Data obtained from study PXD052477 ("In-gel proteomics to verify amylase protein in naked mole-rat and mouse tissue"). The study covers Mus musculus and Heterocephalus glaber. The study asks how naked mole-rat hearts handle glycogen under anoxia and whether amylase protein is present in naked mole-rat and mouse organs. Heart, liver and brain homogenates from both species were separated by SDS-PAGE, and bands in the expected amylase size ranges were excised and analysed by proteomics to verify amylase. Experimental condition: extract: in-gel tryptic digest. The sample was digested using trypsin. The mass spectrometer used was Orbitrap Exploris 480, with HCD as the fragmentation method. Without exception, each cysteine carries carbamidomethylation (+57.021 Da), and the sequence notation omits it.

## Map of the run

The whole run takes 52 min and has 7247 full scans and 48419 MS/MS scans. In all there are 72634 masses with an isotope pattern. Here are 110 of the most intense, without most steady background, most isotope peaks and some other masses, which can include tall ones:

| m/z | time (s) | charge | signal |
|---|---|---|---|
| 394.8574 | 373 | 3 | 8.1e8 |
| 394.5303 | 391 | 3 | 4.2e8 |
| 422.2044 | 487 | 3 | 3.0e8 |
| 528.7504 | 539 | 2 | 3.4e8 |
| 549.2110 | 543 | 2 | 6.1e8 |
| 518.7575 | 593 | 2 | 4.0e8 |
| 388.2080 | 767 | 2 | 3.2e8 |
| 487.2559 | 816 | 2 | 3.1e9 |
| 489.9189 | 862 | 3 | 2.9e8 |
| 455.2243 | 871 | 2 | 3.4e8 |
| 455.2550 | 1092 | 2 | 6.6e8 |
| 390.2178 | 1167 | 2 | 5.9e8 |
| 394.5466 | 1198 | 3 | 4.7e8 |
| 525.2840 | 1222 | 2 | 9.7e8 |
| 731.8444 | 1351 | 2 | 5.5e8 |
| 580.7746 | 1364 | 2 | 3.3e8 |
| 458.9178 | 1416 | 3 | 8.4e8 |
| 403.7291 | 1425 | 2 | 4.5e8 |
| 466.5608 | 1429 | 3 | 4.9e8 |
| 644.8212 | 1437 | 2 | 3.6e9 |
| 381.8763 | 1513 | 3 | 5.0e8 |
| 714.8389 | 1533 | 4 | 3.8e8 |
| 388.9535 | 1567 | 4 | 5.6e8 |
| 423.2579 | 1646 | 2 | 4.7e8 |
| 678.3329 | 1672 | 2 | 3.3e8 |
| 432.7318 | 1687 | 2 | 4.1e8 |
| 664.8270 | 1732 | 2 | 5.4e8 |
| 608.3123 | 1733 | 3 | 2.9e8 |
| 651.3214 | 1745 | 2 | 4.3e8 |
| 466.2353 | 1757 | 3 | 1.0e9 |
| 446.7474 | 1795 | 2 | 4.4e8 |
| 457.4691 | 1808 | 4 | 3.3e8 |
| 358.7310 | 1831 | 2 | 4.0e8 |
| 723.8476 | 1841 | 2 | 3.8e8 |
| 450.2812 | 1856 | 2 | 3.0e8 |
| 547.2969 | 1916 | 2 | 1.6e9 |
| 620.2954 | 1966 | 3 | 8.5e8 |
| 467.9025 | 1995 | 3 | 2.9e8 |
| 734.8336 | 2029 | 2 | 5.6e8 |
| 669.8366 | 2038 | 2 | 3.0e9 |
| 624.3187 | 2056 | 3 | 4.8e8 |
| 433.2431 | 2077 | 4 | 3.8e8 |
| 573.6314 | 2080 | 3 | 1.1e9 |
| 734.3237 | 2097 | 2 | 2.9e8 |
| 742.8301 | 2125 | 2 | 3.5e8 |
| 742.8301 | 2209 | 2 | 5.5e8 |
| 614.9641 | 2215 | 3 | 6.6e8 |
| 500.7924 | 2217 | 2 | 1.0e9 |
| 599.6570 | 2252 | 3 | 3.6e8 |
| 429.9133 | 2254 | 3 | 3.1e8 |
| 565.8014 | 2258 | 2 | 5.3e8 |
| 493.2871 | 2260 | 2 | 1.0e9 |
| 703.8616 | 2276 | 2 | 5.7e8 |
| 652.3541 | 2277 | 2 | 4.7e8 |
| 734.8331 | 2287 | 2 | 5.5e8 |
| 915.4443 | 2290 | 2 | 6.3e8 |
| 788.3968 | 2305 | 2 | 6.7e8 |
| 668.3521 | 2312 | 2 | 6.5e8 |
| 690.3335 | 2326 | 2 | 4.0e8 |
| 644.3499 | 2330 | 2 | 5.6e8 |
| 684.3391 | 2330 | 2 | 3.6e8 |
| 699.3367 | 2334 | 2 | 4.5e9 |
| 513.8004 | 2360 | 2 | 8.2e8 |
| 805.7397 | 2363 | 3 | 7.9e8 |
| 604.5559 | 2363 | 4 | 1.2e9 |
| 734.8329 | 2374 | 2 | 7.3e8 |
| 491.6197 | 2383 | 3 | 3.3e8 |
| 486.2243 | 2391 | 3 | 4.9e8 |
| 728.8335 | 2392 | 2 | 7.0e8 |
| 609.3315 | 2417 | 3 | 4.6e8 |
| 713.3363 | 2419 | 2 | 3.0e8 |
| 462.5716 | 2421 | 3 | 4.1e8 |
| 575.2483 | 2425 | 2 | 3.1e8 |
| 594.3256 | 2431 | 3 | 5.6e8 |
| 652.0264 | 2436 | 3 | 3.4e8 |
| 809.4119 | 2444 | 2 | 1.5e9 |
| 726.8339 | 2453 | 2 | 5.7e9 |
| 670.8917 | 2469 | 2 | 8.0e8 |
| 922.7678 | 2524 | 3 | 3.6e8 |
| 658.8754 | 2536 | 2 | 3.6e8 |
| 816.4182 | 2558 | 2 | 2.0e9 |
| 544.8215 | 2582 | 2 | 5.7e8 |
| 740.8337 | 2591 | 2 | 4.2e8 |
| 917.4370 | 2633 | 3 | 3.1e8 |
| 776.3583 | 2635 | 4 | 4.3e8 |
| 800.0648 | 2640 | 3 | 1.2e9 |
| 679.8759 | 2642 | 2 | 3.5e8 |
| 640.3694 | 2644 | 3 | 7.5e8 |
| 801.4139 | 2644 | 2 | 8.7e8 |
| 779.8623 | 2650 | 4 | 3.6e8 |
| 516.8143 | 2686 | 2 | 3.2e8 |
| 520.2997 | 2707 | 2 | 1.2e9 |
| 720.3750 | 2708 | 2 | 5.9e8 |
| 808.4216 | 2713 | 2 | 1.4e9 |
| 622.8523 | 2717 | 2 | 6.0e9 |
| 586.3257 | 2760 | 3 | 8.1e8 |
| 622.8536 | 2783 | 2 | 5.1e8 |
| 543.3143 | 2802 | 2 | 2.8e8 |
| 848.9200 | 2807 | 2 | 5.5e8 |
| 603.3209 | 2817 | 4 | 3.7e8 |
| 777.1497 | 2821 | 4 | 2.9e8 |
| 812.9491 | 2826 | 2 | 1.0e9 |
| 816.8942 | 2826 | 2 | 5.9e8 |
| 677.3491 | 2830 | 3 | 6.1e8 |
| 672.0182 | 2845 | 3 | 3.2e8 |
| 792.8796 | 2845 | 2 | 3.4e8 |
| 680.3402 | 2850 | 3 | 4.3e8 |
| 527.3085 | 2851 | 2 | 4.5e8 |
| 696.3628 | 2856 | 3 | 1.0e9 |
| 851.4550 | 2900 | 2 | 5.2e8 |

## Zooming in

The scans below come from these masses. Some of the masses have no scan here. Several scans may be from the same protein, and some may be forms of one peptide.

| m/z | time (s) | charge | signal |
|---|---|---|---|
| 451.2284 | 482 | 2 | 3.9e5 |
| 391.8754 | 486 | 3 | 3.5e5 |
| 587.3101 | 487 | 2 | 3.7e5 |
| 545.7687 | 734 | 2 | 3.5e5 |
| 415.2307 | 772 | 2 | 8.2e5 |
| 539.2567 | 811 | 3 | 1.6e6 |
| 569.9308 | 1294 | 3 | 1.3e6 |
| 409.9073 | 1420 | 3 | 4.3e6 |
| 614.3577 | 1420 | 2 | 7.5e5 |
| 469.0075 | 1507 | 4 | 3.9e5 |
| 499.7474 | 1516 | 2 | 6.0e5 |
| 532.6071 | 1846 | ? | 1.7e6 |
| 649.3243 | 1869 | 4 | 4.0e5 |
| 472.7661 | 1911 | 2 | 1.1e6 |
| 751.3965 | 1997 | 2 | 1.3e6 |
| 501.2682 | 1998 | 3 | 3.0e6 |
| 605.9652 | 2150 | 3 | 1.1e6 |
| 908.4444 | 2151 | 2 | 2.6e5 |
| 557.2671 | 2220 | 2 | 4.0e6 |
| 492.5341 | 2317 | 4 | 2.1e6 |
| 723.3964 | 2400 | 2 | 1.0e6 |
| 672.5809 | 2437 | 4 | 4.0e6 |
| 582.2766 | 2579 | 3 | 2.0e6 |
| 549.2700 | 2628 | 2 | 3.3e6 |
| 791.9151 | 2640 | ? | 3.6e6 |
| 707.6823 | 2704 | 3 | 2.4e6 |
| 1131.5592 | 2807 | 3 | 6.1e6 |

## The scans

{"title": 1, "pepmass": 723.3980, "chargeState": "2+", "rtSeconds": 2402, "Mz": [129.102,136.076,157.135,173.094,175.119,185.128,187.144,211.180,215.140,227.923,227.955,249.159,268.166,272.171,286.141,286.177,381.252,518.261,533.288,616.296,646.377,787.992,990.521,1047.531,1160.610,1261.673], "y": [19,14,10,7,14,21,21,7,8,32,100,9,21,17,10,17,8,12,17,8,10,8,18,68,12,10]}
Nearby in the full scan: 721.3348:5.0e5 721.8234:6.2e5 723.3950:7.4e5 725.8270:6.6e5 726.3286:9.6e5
Best candidate: LATLGGSEALGLESK - good, 90%
Annotation: 129.102 is y1-H2O; 157.135 is a2; 173.094 is internal-AT; 185.128 is b2; 187.144 is internal-TL-CO; 215.140 is internal-TL; 268.166 is b3-H2O; 286.177 is b3; 381.252 is b4-H2O; 533.288 is y5; 646.377 is y6; 990.521 is y10; 1047.531 is y11; 1160.610 is y12; 1261.673 is y13

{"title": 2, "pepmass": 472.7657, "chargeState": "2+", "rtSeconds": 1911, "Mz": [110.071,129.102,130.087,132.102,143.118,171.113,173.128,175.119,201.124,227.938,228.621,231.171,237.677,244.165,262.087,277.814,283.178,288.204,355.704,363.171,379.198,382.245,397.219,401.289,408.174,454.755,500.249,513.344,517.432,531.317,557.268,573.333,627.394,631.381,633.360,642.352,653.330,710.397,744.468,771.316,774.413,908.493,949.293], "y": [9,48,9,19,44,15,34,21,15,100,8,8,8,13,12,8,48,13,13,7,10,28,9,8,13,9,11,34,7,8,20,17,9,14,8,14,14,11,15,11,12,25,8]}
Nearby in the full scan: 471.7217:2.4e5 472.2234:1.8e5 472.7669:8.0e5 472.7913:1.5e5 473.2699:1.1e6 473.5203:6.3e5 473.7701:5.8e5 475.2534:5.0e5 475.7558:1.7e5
Best candidate: GLM[+15.9949]NPGKVL - firm, 99%
Annotation: 132.102 is y1; 143.118 is a2; 171.113 is b2; 231.171 is y2; 379.198 is y7-NH3++; 513.344 is y5; 627.394 is y6; 774.413 is y7

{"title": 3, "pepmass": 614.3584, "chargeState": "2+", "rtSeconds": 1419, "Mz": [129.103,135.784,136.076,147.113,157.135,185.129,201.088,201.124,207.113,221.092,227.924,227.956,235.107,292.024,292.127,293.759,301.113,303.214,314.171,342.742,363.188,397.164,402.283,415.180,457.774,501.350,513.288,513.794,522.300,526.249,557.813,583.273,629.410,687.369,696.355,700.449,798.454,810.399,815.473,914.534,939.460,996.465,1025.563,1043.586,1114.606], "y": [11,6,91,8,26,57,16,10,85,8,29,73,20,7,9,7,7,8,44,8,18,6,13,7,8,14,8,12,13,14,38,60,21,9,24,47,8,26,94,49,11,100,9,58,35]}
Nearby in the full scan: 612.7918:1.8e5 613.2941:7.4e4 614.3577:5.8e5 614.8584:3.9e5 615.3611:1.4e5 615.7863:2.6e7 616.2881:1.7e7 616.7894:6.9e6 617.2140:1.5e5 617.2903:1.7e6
Best candidate: IAEVDAQVVRK - firm, 99%
Annotation: 129.103 is y1-H2O; 147.113 is y1; 157.135 is a2; 185.129 is b2; 201.088 is internal-AE; 303.214 is y2; 314.171 is b3; 402.283 is y3; 415.180 is internal-AEVD; 457.774 is y8++; 501.350 is y4; 513.288 is y9-H2O++; 522.300 is y9++; 557.813 is y10++; 629.410 is y5; 700.449 is y6; 798.454 is y7-NH3; 815.473 is y7; 914.534 is y8; 1025.563 is y9-H2O; 1043.586 is y9

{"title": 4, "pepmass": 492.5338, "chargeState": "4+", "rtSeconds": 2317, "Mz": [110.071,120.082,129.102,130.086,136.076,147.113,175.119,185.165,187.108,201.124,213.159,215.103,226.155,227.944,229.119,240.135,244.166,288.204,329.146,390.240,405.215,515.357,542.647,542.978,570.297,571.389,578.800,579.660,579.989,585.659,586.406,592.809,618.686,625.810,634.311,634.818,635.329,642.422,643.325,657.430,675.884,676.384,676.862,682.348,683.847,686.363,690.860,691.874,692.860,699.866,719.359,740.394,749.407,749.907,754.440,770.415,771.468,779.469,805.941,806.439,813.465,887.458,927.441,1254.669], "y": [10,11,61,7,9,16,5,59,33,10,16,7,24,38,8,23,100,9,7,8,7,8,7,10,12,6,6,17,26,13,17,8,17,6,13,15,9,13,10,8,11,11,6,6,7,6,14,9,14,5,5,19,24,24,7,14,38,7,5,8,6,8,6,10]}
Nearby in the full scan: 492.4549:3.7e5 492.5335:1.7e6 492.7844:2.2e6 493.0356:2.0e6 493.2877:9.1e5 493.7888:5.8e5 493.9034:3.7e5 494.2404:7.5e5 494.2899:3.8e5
Best candidate: LVEKFGKEWAHATIIPK - firm, 99%
Annotation: 110.071 is imm. H; 120.082 is imm. F; 129.102 is y1-H2O; 130.086 is y1-NH3; 147.113 is y1; 185.165 is a2; 213.159 is b2; 226.155 is y2-H2O; 244.166 is y2; 390.240 is y7++; 405.215 is internal-EKF; 542.647 is y14+++; 542.978 is y14+++ isotope; 571.389 is y5; 585.659 is y15+++; 618.686 is y16+++; 642.422 is y6; 675.884 is y12++; 676.384 is y12++ isotope; 740.394 is b13-H2O++; 749.407 is b13++; 749.907 is b13++ isotope; 805.941 is b14++; 806.439 is b14++ isotope; 813.465 is y14++

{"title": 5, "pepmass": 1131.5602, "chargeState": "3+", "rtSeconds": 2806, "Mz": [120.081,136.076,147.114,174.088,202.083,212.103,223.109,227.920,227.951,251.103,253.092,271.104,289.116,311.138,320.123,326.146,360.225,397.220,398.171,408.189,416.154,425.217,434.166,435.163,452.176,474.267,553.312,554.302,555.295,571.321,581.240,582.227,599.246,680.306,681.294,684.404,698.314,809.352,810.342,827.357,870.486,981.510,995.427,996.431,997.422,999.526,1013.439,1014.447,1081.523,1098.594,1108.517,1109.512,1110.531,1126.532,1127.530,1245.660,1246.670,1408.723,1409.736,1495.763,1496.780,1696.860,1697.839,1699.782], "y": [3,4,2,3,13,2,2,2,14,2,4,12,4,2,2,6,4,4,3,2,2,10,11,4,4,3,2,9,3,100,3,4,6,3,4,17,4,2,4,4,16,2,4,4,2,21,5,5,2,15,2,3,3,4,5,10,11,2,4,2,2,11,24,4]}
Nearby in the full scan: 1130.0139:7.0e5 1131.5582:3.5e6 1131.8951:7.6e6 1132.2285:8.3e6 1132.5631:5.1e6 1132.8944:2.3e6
Best candidate: no reliable match

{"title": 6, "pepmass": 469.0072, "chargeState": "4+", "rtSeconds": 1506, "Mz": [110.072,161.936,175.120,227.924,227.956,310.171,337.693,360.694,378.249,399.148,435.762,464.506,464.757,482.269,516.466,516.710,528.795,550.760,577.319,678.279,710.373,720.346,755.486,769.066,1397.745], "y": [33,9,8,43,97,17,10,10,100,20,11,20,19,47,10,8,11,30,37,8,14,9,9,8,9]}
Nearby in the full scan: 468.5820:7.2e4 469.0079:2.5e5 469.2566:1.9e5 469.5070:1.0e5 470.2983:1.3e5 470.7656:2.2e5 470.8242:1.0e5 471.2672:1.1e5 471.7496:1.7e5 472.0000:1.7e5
Best candidate: RVPEHTPADDPTLLRR - good, 90%
Annotation: 110.072 is imm. H; 175.120 is y1; 310.171 is b5++; 360.694 is b6++; 378.249 is y6++; 435.762 is y7++; 464.506 is parent-H2O++++; 464.757 is parent-NH3++++; 482.269 is b4; 528.795 is y9++; 550.760 is b10-H2O++; 577.319 is y10++; 755.486 is y6

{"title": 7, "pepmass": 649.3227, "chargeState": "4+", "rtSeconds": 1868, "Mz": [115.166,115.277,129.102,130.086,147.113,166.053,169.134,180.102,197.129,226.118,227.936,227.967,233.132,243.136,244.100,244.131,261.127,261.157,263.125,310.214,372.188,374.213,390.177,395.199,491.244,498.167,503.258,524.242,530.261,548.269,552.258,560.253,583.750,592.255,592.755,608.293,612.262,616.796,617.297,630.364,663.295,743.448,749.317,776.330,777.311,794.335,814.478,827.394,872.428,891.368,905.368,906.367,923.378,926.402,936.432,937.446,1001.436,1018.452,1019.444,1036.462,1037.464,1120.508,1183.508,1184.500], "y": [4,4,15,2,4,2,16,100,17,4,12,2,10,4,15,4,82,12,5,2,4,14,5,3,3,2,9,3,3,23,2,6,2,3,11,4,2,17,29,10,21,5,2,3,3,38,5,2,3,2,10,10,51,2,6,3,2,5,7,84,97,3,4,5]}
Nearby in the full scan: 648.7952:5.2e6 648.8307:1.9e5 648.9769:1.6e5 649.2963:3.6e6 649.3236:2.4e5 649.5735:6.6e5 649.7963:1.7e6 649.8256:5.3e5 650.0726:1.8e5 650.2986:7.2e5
Best candidate: not identified
Seems to contain ions of: LM[+15.9949]IEMDGTENK (2+), giving 147.113 is y1; 261.127 is b2; 261.157 is y2; 374.213 is b3; 491.244 is y4; 548.269 is y5; 663.295 is y6; 749.317 is b6; 794.335 is y7; 923.378 is y8; 1036.462 is y9

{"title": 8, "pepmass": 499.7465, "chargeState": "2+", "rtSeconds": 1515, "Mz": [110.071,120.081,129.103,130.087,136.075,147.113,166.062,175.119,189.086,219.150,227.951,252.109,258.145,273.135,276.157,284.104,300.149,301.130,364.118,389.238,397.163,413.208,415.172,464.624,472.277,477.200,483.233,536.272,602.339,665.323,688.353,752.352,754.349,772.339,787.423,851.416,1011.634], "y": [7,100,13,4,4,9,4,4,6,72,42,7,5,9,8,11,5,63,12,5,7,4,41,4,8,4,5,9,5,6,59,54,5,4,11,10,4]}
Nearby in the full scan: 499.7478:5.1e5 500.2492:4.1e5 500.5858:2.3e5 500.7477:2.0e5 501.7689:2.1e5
Best candidate: FVSEM[+15.9949]LEK - firm, 99%
Annotation: 120.081 is imm. F; 129.103 is y1-H2O; 130.087 is y1-NH3; 147.113 is y1; 219.150 is a2; 258.145 is y2-H2O; 276.157 is y2; 364.118 is internal-SEM[+15.9949]; 389.238 is y3; 472.277 is y4-CH4SO; 477.200 is internal-SEM[+15.9949]L; 536.272 is y4; 665.323 is y5; 688.353 is y6-CH4SO; 752.352 is y6; 787.423 is y7-CH4SO; 851.416 is y7

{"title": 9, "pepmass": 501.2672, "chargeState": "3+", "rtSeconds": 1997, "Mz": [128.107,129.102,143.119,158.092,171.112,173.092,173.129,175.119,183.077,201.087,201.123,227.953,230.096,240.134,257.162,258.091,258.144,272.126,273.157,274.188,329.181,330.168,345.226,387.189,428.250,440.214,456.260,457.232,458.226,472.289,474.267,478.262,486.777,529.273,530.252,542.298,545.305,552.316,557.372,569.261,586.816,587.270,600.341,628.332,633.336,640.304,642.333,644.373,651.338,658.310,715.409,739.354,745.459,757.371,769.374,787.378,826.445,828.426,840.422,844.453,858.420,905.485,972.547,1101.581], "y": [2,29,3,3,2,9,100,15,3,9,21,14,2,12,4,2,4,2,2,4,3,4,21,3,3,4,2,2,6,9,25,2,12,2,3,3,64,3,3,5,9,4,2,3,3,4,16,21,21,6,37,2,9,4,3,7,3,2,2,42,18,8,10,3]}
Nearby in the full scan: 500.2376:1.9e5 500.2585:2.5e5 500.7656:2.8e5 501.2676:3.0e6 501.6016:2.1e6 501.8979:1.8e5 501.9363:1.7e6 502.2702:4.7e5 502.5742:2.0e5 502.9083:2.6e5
Best candidate: SLEAEKEAVAEAVR - firm, 99%
Annotation: 143.119 is internal-AV-CO; 158.092 is y1-NH3; 171.112 is internal-AV; 173.092 is internal-EA-CO; 173.129 is a2; 175.119 is y1; 183.077 is internal-EA-H2O; 201.087 is internal-EA; 201.123 is b2; 240.134 is internal-EK-H2O; 257.162 is y2-NH3; 258.144 is internal-EK; 272.126 is internal-AEA; 273.157 is y5++; 274.188 is y2; 329.181 is internal-AEK; 330.168 is b3; 345.226 is y3; 387.189 is internal-EKE; 428.250 is internal-KEAV; 456.260 is y4-H2O; 458.226 is internal-EAEK; 474.267 is y4; 478.262 is y9-NH3++; 486.777 is y9++; 542.298 is y10-H2O++; 545.305 is y5; 586.816 is y11++; 642.333 is y12-H2O++; 644.373 is y6; 651.338 is y12++; 715.409 is y7; 769.374 is b7-H2O; 787.378 is b7; 826.445 is y8-H2O; 844.453 is y8; 858.420 is b8; 972.547 is y9; 1101.581 is y10

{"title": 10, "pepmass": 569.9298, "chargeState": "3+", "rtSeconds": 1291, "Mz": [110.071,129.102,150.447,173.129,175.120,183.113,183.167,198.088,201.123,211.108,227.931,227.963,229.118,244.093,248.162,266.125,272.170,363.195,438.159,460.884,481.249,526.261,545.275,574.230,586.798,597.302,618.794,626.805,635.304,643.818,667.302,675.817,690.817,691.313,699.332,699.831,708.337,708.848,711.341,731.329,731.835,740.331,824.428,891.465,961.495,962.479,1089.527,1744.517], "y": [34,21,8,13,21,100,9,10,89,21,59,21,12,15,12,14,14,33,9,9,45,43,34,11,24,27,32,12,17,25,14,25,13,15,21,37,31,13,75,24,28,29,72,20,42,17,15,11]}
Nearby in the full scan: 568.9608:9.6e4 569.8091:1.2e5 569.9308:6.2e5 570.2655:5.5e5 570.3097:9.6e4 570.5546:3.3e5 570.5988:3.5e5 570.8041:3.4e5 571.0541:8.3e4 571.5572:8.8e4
Best candidate: EVENM[+15.9949]GAHLNAYSTR - firm, 99%
Annotation: 110.071 is imm. H; 175.120 is y1; 201.123 is a2; 211.108 is b2-H2O; 229.118 is b2; 244.093 is internal-EN; 266.125 is internal-GAH; 363.195 is y3; 481.249 is y8++; 526.261 is y4; 545.275 is y10++; 586.798 is y11-CH4SO++; 597.302 is y5; 618.794 is y11++; 643.818 is y12-CH4SO++; 667.302 is y12-NH3++; 675.817 is y12++; 708.337 is y13-CH4SO++; 711.341 is y6; 731.329 is y13-H2O++; 731.835 is y13-NH3++; 740.331 is y13++; 824.428 is y7; 961.495 is y8; 1089.527 is y10

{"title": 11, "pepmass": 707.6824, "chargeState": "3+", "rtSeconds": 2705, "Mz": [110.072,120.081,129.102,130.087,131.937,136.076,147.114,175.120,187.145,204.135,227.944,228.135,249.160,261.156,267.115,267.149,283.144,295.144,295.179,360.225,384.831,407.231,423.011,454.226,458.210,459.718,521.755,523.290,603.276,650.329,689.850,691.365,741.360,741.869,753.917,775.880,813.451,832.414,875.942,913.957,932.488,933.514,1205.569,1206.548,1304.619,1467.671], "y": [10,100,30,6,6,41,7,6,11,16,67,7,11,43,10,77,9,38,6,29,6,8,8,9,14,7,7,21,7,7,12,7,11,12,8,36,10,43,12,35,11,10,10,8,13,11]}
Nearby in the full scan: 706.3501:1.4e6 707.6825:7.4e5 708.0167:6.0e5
Best candidate: FFYLGDDRNIEEVYVGGK - firm, 99%
Annotation: 120.081 is imm. F; 129.102 is y1-H2O; 130.087 is y1-NH3; 136.076 is imm. Y; 147.114 is y1; 204.135 is y2; 228.135 is internal-NI; 261.156 is y3; 267.149 is a2; 295.144 is b2; 360.225 is y4; 458.210 is b3; 523.290 is y5; 689.850 is y12++; 775.880 is y14++; 832.414 is y15++; 913.957 is y16++

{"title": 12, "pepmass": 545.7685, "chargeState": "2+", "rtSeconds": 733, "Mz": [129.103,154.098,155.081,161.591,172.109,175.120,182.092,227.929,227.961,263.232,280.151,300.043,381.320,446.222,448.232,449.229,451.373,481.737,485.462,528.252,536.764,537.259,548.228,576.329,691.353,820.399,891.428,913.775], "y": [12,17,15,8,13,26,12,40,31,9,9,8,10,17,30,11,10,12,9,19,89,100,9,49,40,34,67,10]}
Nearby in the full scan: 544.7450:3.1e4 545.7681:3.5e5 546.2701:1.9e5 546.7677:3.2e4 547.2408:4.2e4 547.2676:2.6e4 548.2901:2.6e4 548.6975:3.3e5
Best candidate: QAAEDKSWR - firm, 99%
Annotation: 172.109 is a2; 175.120 is y1; 182.092 is b2-H2O; 280.151 is y4-NH3++; 446.222 is y7++; 448.232 is y3; 481.737 is y8++; 536.764 is parent-H2O++; 537.259 is parent-NH3++; 576.329 is y4; 691.353 is y5; 820.399 is y6; 891.428 is y7

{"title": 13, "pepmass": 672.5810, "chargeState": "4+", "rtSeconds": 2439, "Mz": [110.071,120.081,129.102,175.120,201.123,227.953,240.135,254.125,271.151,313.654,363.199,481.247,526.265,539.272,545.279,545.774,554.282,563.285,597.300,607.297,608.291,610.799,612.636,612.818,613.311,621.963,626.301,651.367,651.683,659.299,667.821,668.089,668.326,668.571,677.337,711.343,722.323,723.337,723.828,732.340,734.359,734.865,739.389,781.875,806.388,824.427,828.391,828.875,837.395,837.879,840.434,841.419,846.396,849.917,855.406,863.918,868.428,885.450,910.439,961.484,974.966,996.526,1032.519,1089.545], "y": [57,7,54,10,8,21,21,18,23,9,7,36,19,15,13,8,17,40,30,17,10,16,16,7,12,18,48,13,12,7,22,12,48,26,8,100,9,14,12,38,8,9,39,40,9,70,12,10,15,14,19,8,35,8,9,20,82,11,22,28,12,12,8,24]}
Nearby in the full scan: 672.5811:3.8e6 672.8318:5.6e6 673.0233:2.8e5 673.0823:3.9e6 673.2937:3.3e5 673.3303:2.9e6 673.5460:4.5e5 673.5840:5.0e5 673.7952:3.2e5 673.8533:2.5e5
Compared with scan 10, this peptide measures about 979.53 Da heavier. Recurring here: scan 10's y4, y5, y6, y7, y8, y8++, y10 and y10++.
Best candidate: NRPGNSLEKEVENMGAHLNAYSTR - firm, 99%
Annotation: 110.071 is imm. H; 175.120 is y1; 201.123 is internal-SL; 254.125 is b2-NH3; 271.151 is b2; 313.654 is b6++; 363.199 is y3; 481.247 is y8++; 526.265 is y4; 539.272 is b5; 545.279 is y10++; 554.282 is b10-H2O++; 563.285 is b10++; 597.300 is y5; 607.297 is y16+++; 608.291 is b6-H2O; 610.799 is y11++; 612.818 is b11++; 621.963 is b17+++; 626.301 is b6; 659.299 is y12-NH3++; 667.821 is y12++; 668.326 is parent-NH3++++; 677.337 is b12++; 711.343 is y6; 723.337 is y13-H2O++; 723.828 is y13-NH3++; 732.340 is y13++; 734.359 is b13++; 734.865 is b13++ isotope; 739.389 is b7; 781.875 is y14++; 806.388 is y22+++; 824.427 is y7; 828.391 is b15++; 837.395 is y15-H2O++; 837.879 is y15-NH3++; 840.434 is a8; 846.396 is y15++; 855.406 is b16-NH3++; 863.918 is b16++; 868.428 is b8; 910.439 is y16++; 961.484 is y8; 974.966 is y17++; 996.526 is b9; 1032.519 is y9; 1089.545 is y10

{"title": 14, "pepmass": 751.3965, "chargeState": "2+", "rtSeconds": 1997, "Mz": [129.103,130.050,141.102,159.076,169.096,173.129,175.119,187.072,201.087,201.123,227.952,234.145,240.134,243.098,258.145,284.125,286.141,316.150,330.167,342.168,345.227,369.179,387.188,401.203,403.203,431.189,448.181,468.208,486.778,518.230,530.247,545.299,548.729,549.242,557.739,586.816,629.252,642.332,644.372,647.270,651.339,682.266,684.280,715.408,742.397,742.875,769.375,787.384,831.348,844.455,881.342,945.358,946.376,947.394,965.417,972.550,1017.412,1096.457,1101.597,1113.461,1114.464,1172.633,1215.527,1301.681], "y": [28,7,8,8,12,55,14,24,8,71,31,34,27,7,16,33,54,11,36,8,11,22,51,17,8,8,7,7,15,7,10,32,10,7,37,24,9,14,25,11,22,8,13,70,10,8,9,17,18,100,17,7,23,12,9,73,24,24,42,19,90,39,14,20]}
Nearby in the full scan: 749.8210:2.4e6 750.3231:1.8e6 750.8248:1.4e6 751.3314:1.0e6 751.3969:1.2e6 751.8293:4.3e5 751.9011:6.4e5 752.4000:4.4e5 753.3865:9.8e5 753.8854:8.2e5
The same neutral mass as scan 9, in a different charge state and at about the same time. Recurring here: that scan's y6, y7, y8, y9, y9++, y10, y11++ and y12++.
Best candidate: SLEAEKEAVAEAVR - firm, 99%
Annotation: 173.129 is a2; 175.119 is y1; 201.087 is internal-EA; 201.123 is b2; 240.134 is internal-EK-H2O; 258.145 is internal-EK; 330.167 is b3; 345.227 is y3; 369.179 is internal-EKE-H2O; 387.188 is internal-EKE; 401.203 is b4; 486.778 is y9++; 530.247 is b5; 545.299 is y5; 586.816 is y11++; 642.332 is y12-H2O++; 644.372 is y6; 651.339 is y12++; 715.408 is y7; 742.397 is parent-H2O++; 742.875 is parent-NH3++; 769.375 is b7-H2O; 787.384 is b7; 844.455 is y8; 972.550 is y9; 1101.597 is y10; 1172.633 is y11; 1301.681 is y12

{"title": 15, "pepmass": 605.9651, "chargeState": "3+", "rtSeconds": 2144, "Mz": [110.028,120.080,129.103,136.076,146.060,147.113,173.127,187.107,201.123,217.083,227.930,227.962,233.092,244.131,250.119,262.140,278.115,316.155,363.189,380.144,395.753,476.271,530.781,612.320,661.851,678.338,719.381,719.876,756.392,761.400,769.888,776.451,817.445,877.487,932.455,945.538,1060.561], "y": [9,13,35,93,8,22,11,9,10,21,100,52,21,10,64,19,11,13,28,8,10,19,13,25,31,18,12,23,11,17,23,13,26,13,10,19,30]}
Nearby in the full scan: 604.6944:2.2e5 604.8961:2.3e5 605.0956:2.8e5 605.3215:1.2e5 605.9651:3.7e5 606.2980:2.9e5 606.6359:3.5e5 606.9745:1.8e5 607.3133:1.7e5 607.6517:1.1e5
Best candidate: NYTDVYDKNNLLTDK - firm, 99%
Annotation: 129.103 is y1-H2O; 136.076 is imm. Y; 147.113 is y1; 217.083 is internal-TD; 244.131 is y2-H2O; 250.119 is a2; 262.140 is y2; 278.115 is b2; 363.189 is y3; 380.144 is internal-YTD; 476.271 is y4; 530.781 is y9++; 612.320 is y10++; 661.851 is y11++; 769.888 is y13++; 817.445 is y7; 945.538 is y8; 1060.561 is y9

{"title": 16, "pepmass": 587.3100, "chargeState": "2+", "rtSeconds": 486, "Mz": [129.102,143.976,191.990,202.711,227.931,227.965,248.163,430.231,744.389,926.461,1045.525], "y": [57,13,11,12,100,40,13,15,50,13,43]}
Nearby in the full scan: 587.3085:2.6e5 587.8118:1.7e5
Best candidate: KTEAPAAQETK - good, 90%
Annotation: 129.102 is y1-H2O; 248.163 is y2; 430.231 is b4; 744.389 is y7; 926.461 is b9; 1045.525 is y10

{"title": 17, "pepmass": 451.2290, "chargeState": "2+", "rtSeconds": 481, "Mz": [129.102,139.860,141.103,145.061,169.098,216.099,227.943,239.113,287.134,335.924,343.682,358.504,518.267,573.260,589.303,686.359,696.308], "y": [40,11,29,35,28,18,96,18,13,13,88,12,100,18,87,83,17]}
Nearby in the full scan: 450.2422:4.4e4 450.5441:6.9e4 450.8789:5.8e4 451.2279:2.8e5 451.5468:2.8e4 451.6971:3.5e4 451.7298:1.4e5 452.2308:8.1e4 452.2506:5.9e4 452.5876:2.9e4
Best candidate: SGAPAGTAGGR - good, 90%
Annotation: 141.103 is internal-AP-CO; 145.061 is b2; 169.098 is internal-AP; 216.099 is b3; 287.134 is internal-GTAG; 343.682 is y8++; 518.267 is y6; 589.303 is y7; 686.359 is y8

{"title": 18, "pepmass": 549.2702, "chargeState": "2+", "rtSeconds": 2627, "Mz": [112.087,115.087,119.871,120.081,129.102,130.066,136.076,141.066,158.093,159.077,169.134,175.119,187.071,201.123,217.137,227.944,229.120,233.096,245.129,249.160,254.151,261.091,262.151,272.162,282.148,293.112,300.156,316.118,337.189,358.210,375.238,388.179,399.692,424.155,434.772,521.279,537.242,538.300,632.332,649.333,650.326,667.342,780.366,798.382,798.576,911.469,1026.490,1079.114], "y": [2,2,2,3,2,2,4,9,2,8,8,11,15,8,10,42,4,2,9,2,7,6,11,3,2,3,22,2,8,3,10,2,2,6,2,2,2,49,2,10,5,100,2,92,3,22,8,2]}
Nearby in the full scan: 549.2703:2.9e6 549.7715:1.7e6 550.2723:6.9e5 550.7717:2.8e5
Best candidate: ADLMEYLSR - firm, 99%
Annotation: 112.087 is imm. R-NH3; 136.076 is imm. Y; 158.093 is y1-NH3; 159.077 is a2; 175.119 is y1; 187.071 is b2; 201.123 is internal-LS; 229.120 is internal-DL; 233.096 is internal-ME-CO; 261.091 is internal-ME; 262.151 is y2; 272.162 is a3; 282.148 is b3-H2O; 293.112 is internal-EY; 300.156 is b3; 358.210 is y3-NH3; 375.238 is y3; 399.692 is y6++; 424.155 is internal-MEY; 537.242 is internal-LMEY; 538.300 is y4; 649.333 is y5-H2O; 667.342 is y5; 780.366 is y6-H2O; 798.382 is y6; 911.469 is y7; 1026.490 is y8

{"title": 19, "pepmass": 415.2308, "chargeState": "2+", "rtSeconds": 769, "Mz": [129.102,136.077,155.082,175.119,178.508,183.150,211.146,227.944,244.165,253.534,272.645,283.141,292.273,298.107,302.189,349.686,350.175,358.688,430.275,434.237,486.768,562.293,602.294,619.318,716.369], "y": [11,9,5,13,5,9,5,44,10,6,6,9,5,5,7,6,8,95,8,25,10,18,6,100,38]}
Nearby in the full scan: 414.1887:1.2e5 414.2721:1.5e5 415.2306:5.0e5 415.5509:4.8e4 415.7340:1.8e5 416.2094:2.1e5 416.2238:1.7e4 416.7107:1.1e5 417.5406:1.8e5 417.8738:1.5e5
Best candidate: LPGQSATR - firm, 99%
Annotation: 155.082 is internal-PG; 175.119 is y1; 183.150 is a2; 211.146 is b2; 272.645 is y5-H2O++; 283.141 is internal-PGQ; 349.686 is y7-H2O++; 350.175 is y7-NH3++; 358.688 is y7++; 434.237 is y4; 562.293 is y5; 602.294 is y6-NH3; 619.318 is y6; 716.369 is y7

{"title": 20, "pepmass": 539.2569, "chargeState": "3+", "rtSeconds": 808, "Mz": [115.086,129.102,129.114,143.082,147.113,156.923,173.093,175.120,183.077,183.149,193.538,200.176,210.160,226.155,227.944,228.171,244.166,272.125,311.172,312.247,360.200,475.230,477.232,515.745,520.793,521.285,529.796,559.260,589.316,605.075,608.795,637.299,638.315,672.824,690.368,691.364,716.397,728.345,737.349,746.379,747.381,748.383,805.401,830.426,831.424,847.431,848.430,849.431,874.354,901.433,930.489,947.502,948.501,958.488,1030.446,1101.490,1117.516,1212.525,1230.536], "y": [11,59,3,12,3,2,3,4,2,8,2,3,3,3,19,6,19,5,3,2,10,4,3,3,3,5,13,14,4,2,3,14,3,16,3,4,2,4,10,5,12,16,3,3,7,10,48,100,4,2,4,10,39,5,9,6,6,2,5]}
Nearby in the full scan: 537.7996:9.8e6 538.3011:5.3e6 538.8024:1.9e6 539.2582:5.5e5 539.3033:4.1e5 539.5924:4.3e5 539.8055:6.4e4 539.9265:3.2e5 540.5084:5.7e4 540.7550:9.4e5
Best candidate: AAEAGVSEGREEGEPK - firm, 99%
Annotation: 115.086 is a2; 129.102 is y1-H2O; 129.114 is imm. R; 143.082 is b2; 147.113 is y1; 226.155 is y2-H2O; 244.166 is y2; 272.125 is b3; 515.745 is y9++; 559.260 is y10++; 608.795 is y11++; 637.299 is y12++; 672.824 is y13++; 728.345 is y14-H2O++; 737.349 is y14++; 901.433 is y8; 1117.516 is y10
Probable co-eluting peptide: KVTGTLDANR (2+), giving 175.120 is y1; 228.171 is b2; 360.200 is y3; 475.230 is y4; 746.379 is y7; 847.431 is y8

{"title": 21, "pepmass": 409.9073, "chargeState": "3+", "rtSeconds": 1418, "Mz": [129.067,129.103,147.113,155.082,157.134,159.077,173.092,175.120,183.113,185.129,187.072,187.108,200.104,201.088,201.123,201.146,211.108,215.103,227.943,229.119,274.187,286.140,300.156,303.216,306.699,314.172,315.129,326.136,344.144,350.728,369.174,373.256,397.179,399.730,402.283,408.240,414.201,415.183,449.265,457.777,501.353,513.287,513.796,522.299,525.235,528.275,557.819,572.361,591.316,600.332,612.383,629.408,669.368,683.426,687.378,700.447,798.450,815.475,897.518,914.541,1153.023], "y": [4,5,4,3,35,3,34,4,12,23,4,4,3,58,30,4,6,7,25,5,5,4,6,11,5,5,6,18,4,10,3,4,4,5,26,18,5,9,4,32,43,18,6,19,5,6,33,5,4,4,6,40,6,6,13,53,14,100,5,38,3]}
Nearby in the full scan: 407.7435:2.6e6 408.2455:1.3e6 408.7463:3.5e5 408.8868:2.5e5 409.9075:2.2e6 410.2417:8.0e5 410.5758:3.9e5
Same neutral mass as scan 3, in a different charge state and at about the same time. The peaks in common include that scan's y4, y5, y6, y7, y8, y8++, y9++ and y10++.
Best candidate: IAEVDAQVVRK - firm, 99%
Annotation: 129.103 is y1-H2O; 147.113 is y1; 157.134 is a2; 159.077 is internal-DA-CO; 173.092 is internal-AE-CO; 185.129 is b2; 187.072 is internal-DA; 187.108 is internal-VD-CO; 200.104 is internal-AQ; 201.088 is internal-AE; 201.123 is internal-EV-CO; 211.108 is internal-EV-H2O; 215.103 is internal-VD; 229.119 is internal-EV; 286.140 is internal-VDA; 300.156 is internal-AEV; 303.216 is y2; 306.699 is y5-NH3++; 314.172 is b3; 315.129 is internal-DAQ; 326.136 is internal-EVD-H2O; 344.144 is internal-EVD; 350.728 is y6++; 399.730 is y7-NH3++; 402.283 is y3; 408.240 is y7++; 414.201 is internal-VDAQ; 415.183 is internal-AEVD; 449.265 is y8-NH3++; 457.777 is y8++; 501.353 is y4; 513.287 is y9-H2O++; 522.299 is y9++; 528.275 is b5; 557.819 is y10++; 612.383 is y5-NH3; 629.408 is y5; 683.426 is y6-NH3; 700.447 is y6; 798.450 is y7-NH3; 815.475 is y7; 897.518 is y8-NH3; 914.541 is y8

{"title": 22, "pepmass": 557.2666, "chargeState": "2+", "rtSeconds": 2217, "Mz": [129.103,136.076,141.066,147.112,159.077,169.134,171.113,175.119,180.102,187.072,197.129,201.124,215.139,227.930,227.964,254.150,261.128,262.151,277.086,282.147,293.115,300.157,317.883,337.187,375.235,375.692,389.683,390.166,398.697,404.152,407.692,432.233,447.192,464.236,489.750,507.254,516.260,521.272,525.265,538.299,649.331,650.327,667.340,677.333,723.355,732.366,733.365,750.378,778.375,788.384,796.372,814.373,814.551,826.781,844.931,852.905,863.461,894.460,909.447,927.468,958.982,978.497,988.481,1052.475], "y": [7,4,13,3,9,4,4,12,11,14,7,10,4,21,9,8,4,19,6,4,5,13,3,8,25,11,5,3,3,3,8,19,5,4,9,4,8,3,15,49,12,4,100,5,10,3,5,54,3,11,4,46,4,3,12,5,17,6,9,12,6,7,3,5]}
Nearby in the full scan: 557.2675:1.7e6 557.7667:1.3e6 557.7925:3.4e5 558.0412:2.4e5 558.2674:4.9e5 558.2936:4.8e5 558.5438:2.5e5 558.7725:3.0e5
Relative to scan 18, the neutral mass is about 15.99 Da heavier. Recurring here: scan 18's b2, b3, y1, y2, y3, y4 and y5. Moved by the same mass, divided by the ion's charge: that scan's y6 to 814.373, y6++ to 407.692, y7 to 927.468.
Best candidate: ADLM[+15.9949]EYLSR - firm, 99%
Annotation: 136.076 is imm. Y; 159.077 is a2; 175.119 is y1; 187.072 is b2; 201.124 is internal-LS; 261.128 is internal-LM[+15.9949]; 262.151 is y2; 277.086 is internal-M[+15.9949]E; 282.147 is b3-H2O; 293.115 is internal-EY; 300.157 is b3; 375.235 is y3; 375.692 is y6-CH4SO++; 407.692 is y6++; 432.233 is y7-CH4SO++; 447.192 is b4; 464.236 is y7++; 521.272 is y4-NH3; 525.265 is parent-CH4SO++; 538.299 is y4; 649.331 is y5-H2O; 667.340 is y5; 750.378 is y6-CH4SO; 788.384 is b7-CH4SO; 796.372 is y6-H2O; 814.373 is y6; 863.461 is y7-CH4SO; 909.447 is y7-H2O; 927.468 is y7

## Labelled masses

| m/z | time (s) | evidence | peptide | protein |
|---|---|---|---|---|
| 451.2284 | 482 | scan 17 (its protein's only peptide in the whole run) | SGAPAGTAGGR | CCT4 (rests on one peptide) |
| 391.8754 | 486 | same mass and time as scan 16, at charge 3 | KTEAPAAQETK | Basp1 |
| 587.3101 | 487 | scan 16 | KTEAPAAQETK | Basp1 |
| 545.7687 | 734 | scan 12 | QAAEDKSWR | Ppp2r1a (or a close relative) |
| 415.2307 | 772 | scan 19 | LPGQSATR | Sars2 |
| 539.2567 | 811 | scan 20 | AAEAGVSEGREEGEPK | Basp1 |
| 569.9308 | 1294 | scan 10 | EVENM[+15.9949]GAHLNAYSTR | Cytochrome b-c1 complex subunit 1, mitochondrial (G5AVL7) |
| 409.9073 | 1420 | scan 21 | IAEVDAQVVRK | Cytochrome b-c1 complex subunit 1, mitochondrial (G5AVL7) |
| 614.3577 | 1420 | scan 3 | IAEVDAQVVRK | Cytochrome b-c1 complex subunit 1, mitochondrial (G5AVL7) |
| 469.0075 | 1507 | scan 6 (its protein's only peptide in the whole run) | RVPEHTPADDPTLLRR | Eif2b4 (rests on one peptide) |
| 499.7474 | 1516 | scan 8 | FVSEM[+15.9949]LEK | Gda |
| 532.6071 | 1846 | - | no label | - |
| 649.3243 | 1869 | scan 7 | no label | - |
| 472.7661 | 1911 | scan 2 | GLM[+15.9949]NPGKVL | LDHD |
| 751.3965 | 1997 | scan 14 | SLEAEKEAVAEAVR | Sars2 |
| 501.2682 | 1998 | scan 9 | SLEAEKEAVAEAVR | Sars2 |
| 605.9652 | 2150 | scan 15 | NYTDVYDKNNLLTDK | Gda |
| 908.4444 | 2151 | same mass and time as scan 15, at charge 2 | NYTDVYDKNNLLTDK | Gda |
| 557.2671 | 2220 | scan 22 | ADLM[+15.9949]EYLSR | Cytochrome b-c1 complex subunit 1, mitochondrial (G5AVL7) |
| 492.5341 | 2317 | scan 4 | LVEKFGKEWAHATIIPK | Ppp2r1a |
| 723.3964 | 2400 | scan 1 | LATLGGSEALGLESK | Gda |
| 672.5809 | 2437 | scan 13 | NRPGNSLEKEVENMGAHLNAYSTR | Cytochrome b-c1 complex subunit 1, mitochondrial (G5AVL7) |
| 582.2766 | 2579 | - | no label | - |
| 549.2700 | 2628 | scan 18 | ADLMEYLSR | Cytochrome b-c1 complex subunit 1, mitochondrial (G5AVL7) |
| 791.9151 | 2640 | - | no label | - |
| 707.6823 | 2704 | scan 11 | FFYLGDDRNIEEVYVGGK | Gda |
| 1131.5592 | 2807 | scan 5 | no label | - |

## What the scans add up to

- Scans 1, 8, 11 and 15: 4 peptides of Guanine deaminase (Gda, A0AAX6NWD1, Heterocephalus glaber). These scans cover residues 270-277, 336-350, 447-461 and 504-521 of its 530 residues.
- Scans 3, 10, 13, 18, 21 and 22: 4 peptides of Cytochrome b-c1 complex subunit 1, mitochondrial (LOC101719627, G5AVL7, Heterocephalus glaber). These scans cover residues 103-126, 214-222 and 433-443 of its 480 residues.
- Scans 4 and 12: 2 peptides of Serine/threonine-protein phosphatase 2A 65 kDa regulatory subunit A alpha isoform (Ppp2r1a, Q76MZ3, Mus musculus). These scans cover residues 250-258 and 469-485 of its 589 residues. 1 of the peptides could also come from a close relative.
- Scans 9, 14 and 19: 2 peptides of Serine--tRNA ligase, mitochondrial (Sars2, Q9JJL8, Mus musculus). These scans cover residues 105-118 and 511-518 of its 518 residues.
- Scans 16 and 20: 2 peptides of Brain acid soluble protein 1 (Basp1, A0AAX6T1B8, Heterocephalus glaber). These scans cover residues 155-181 of its 240 residues.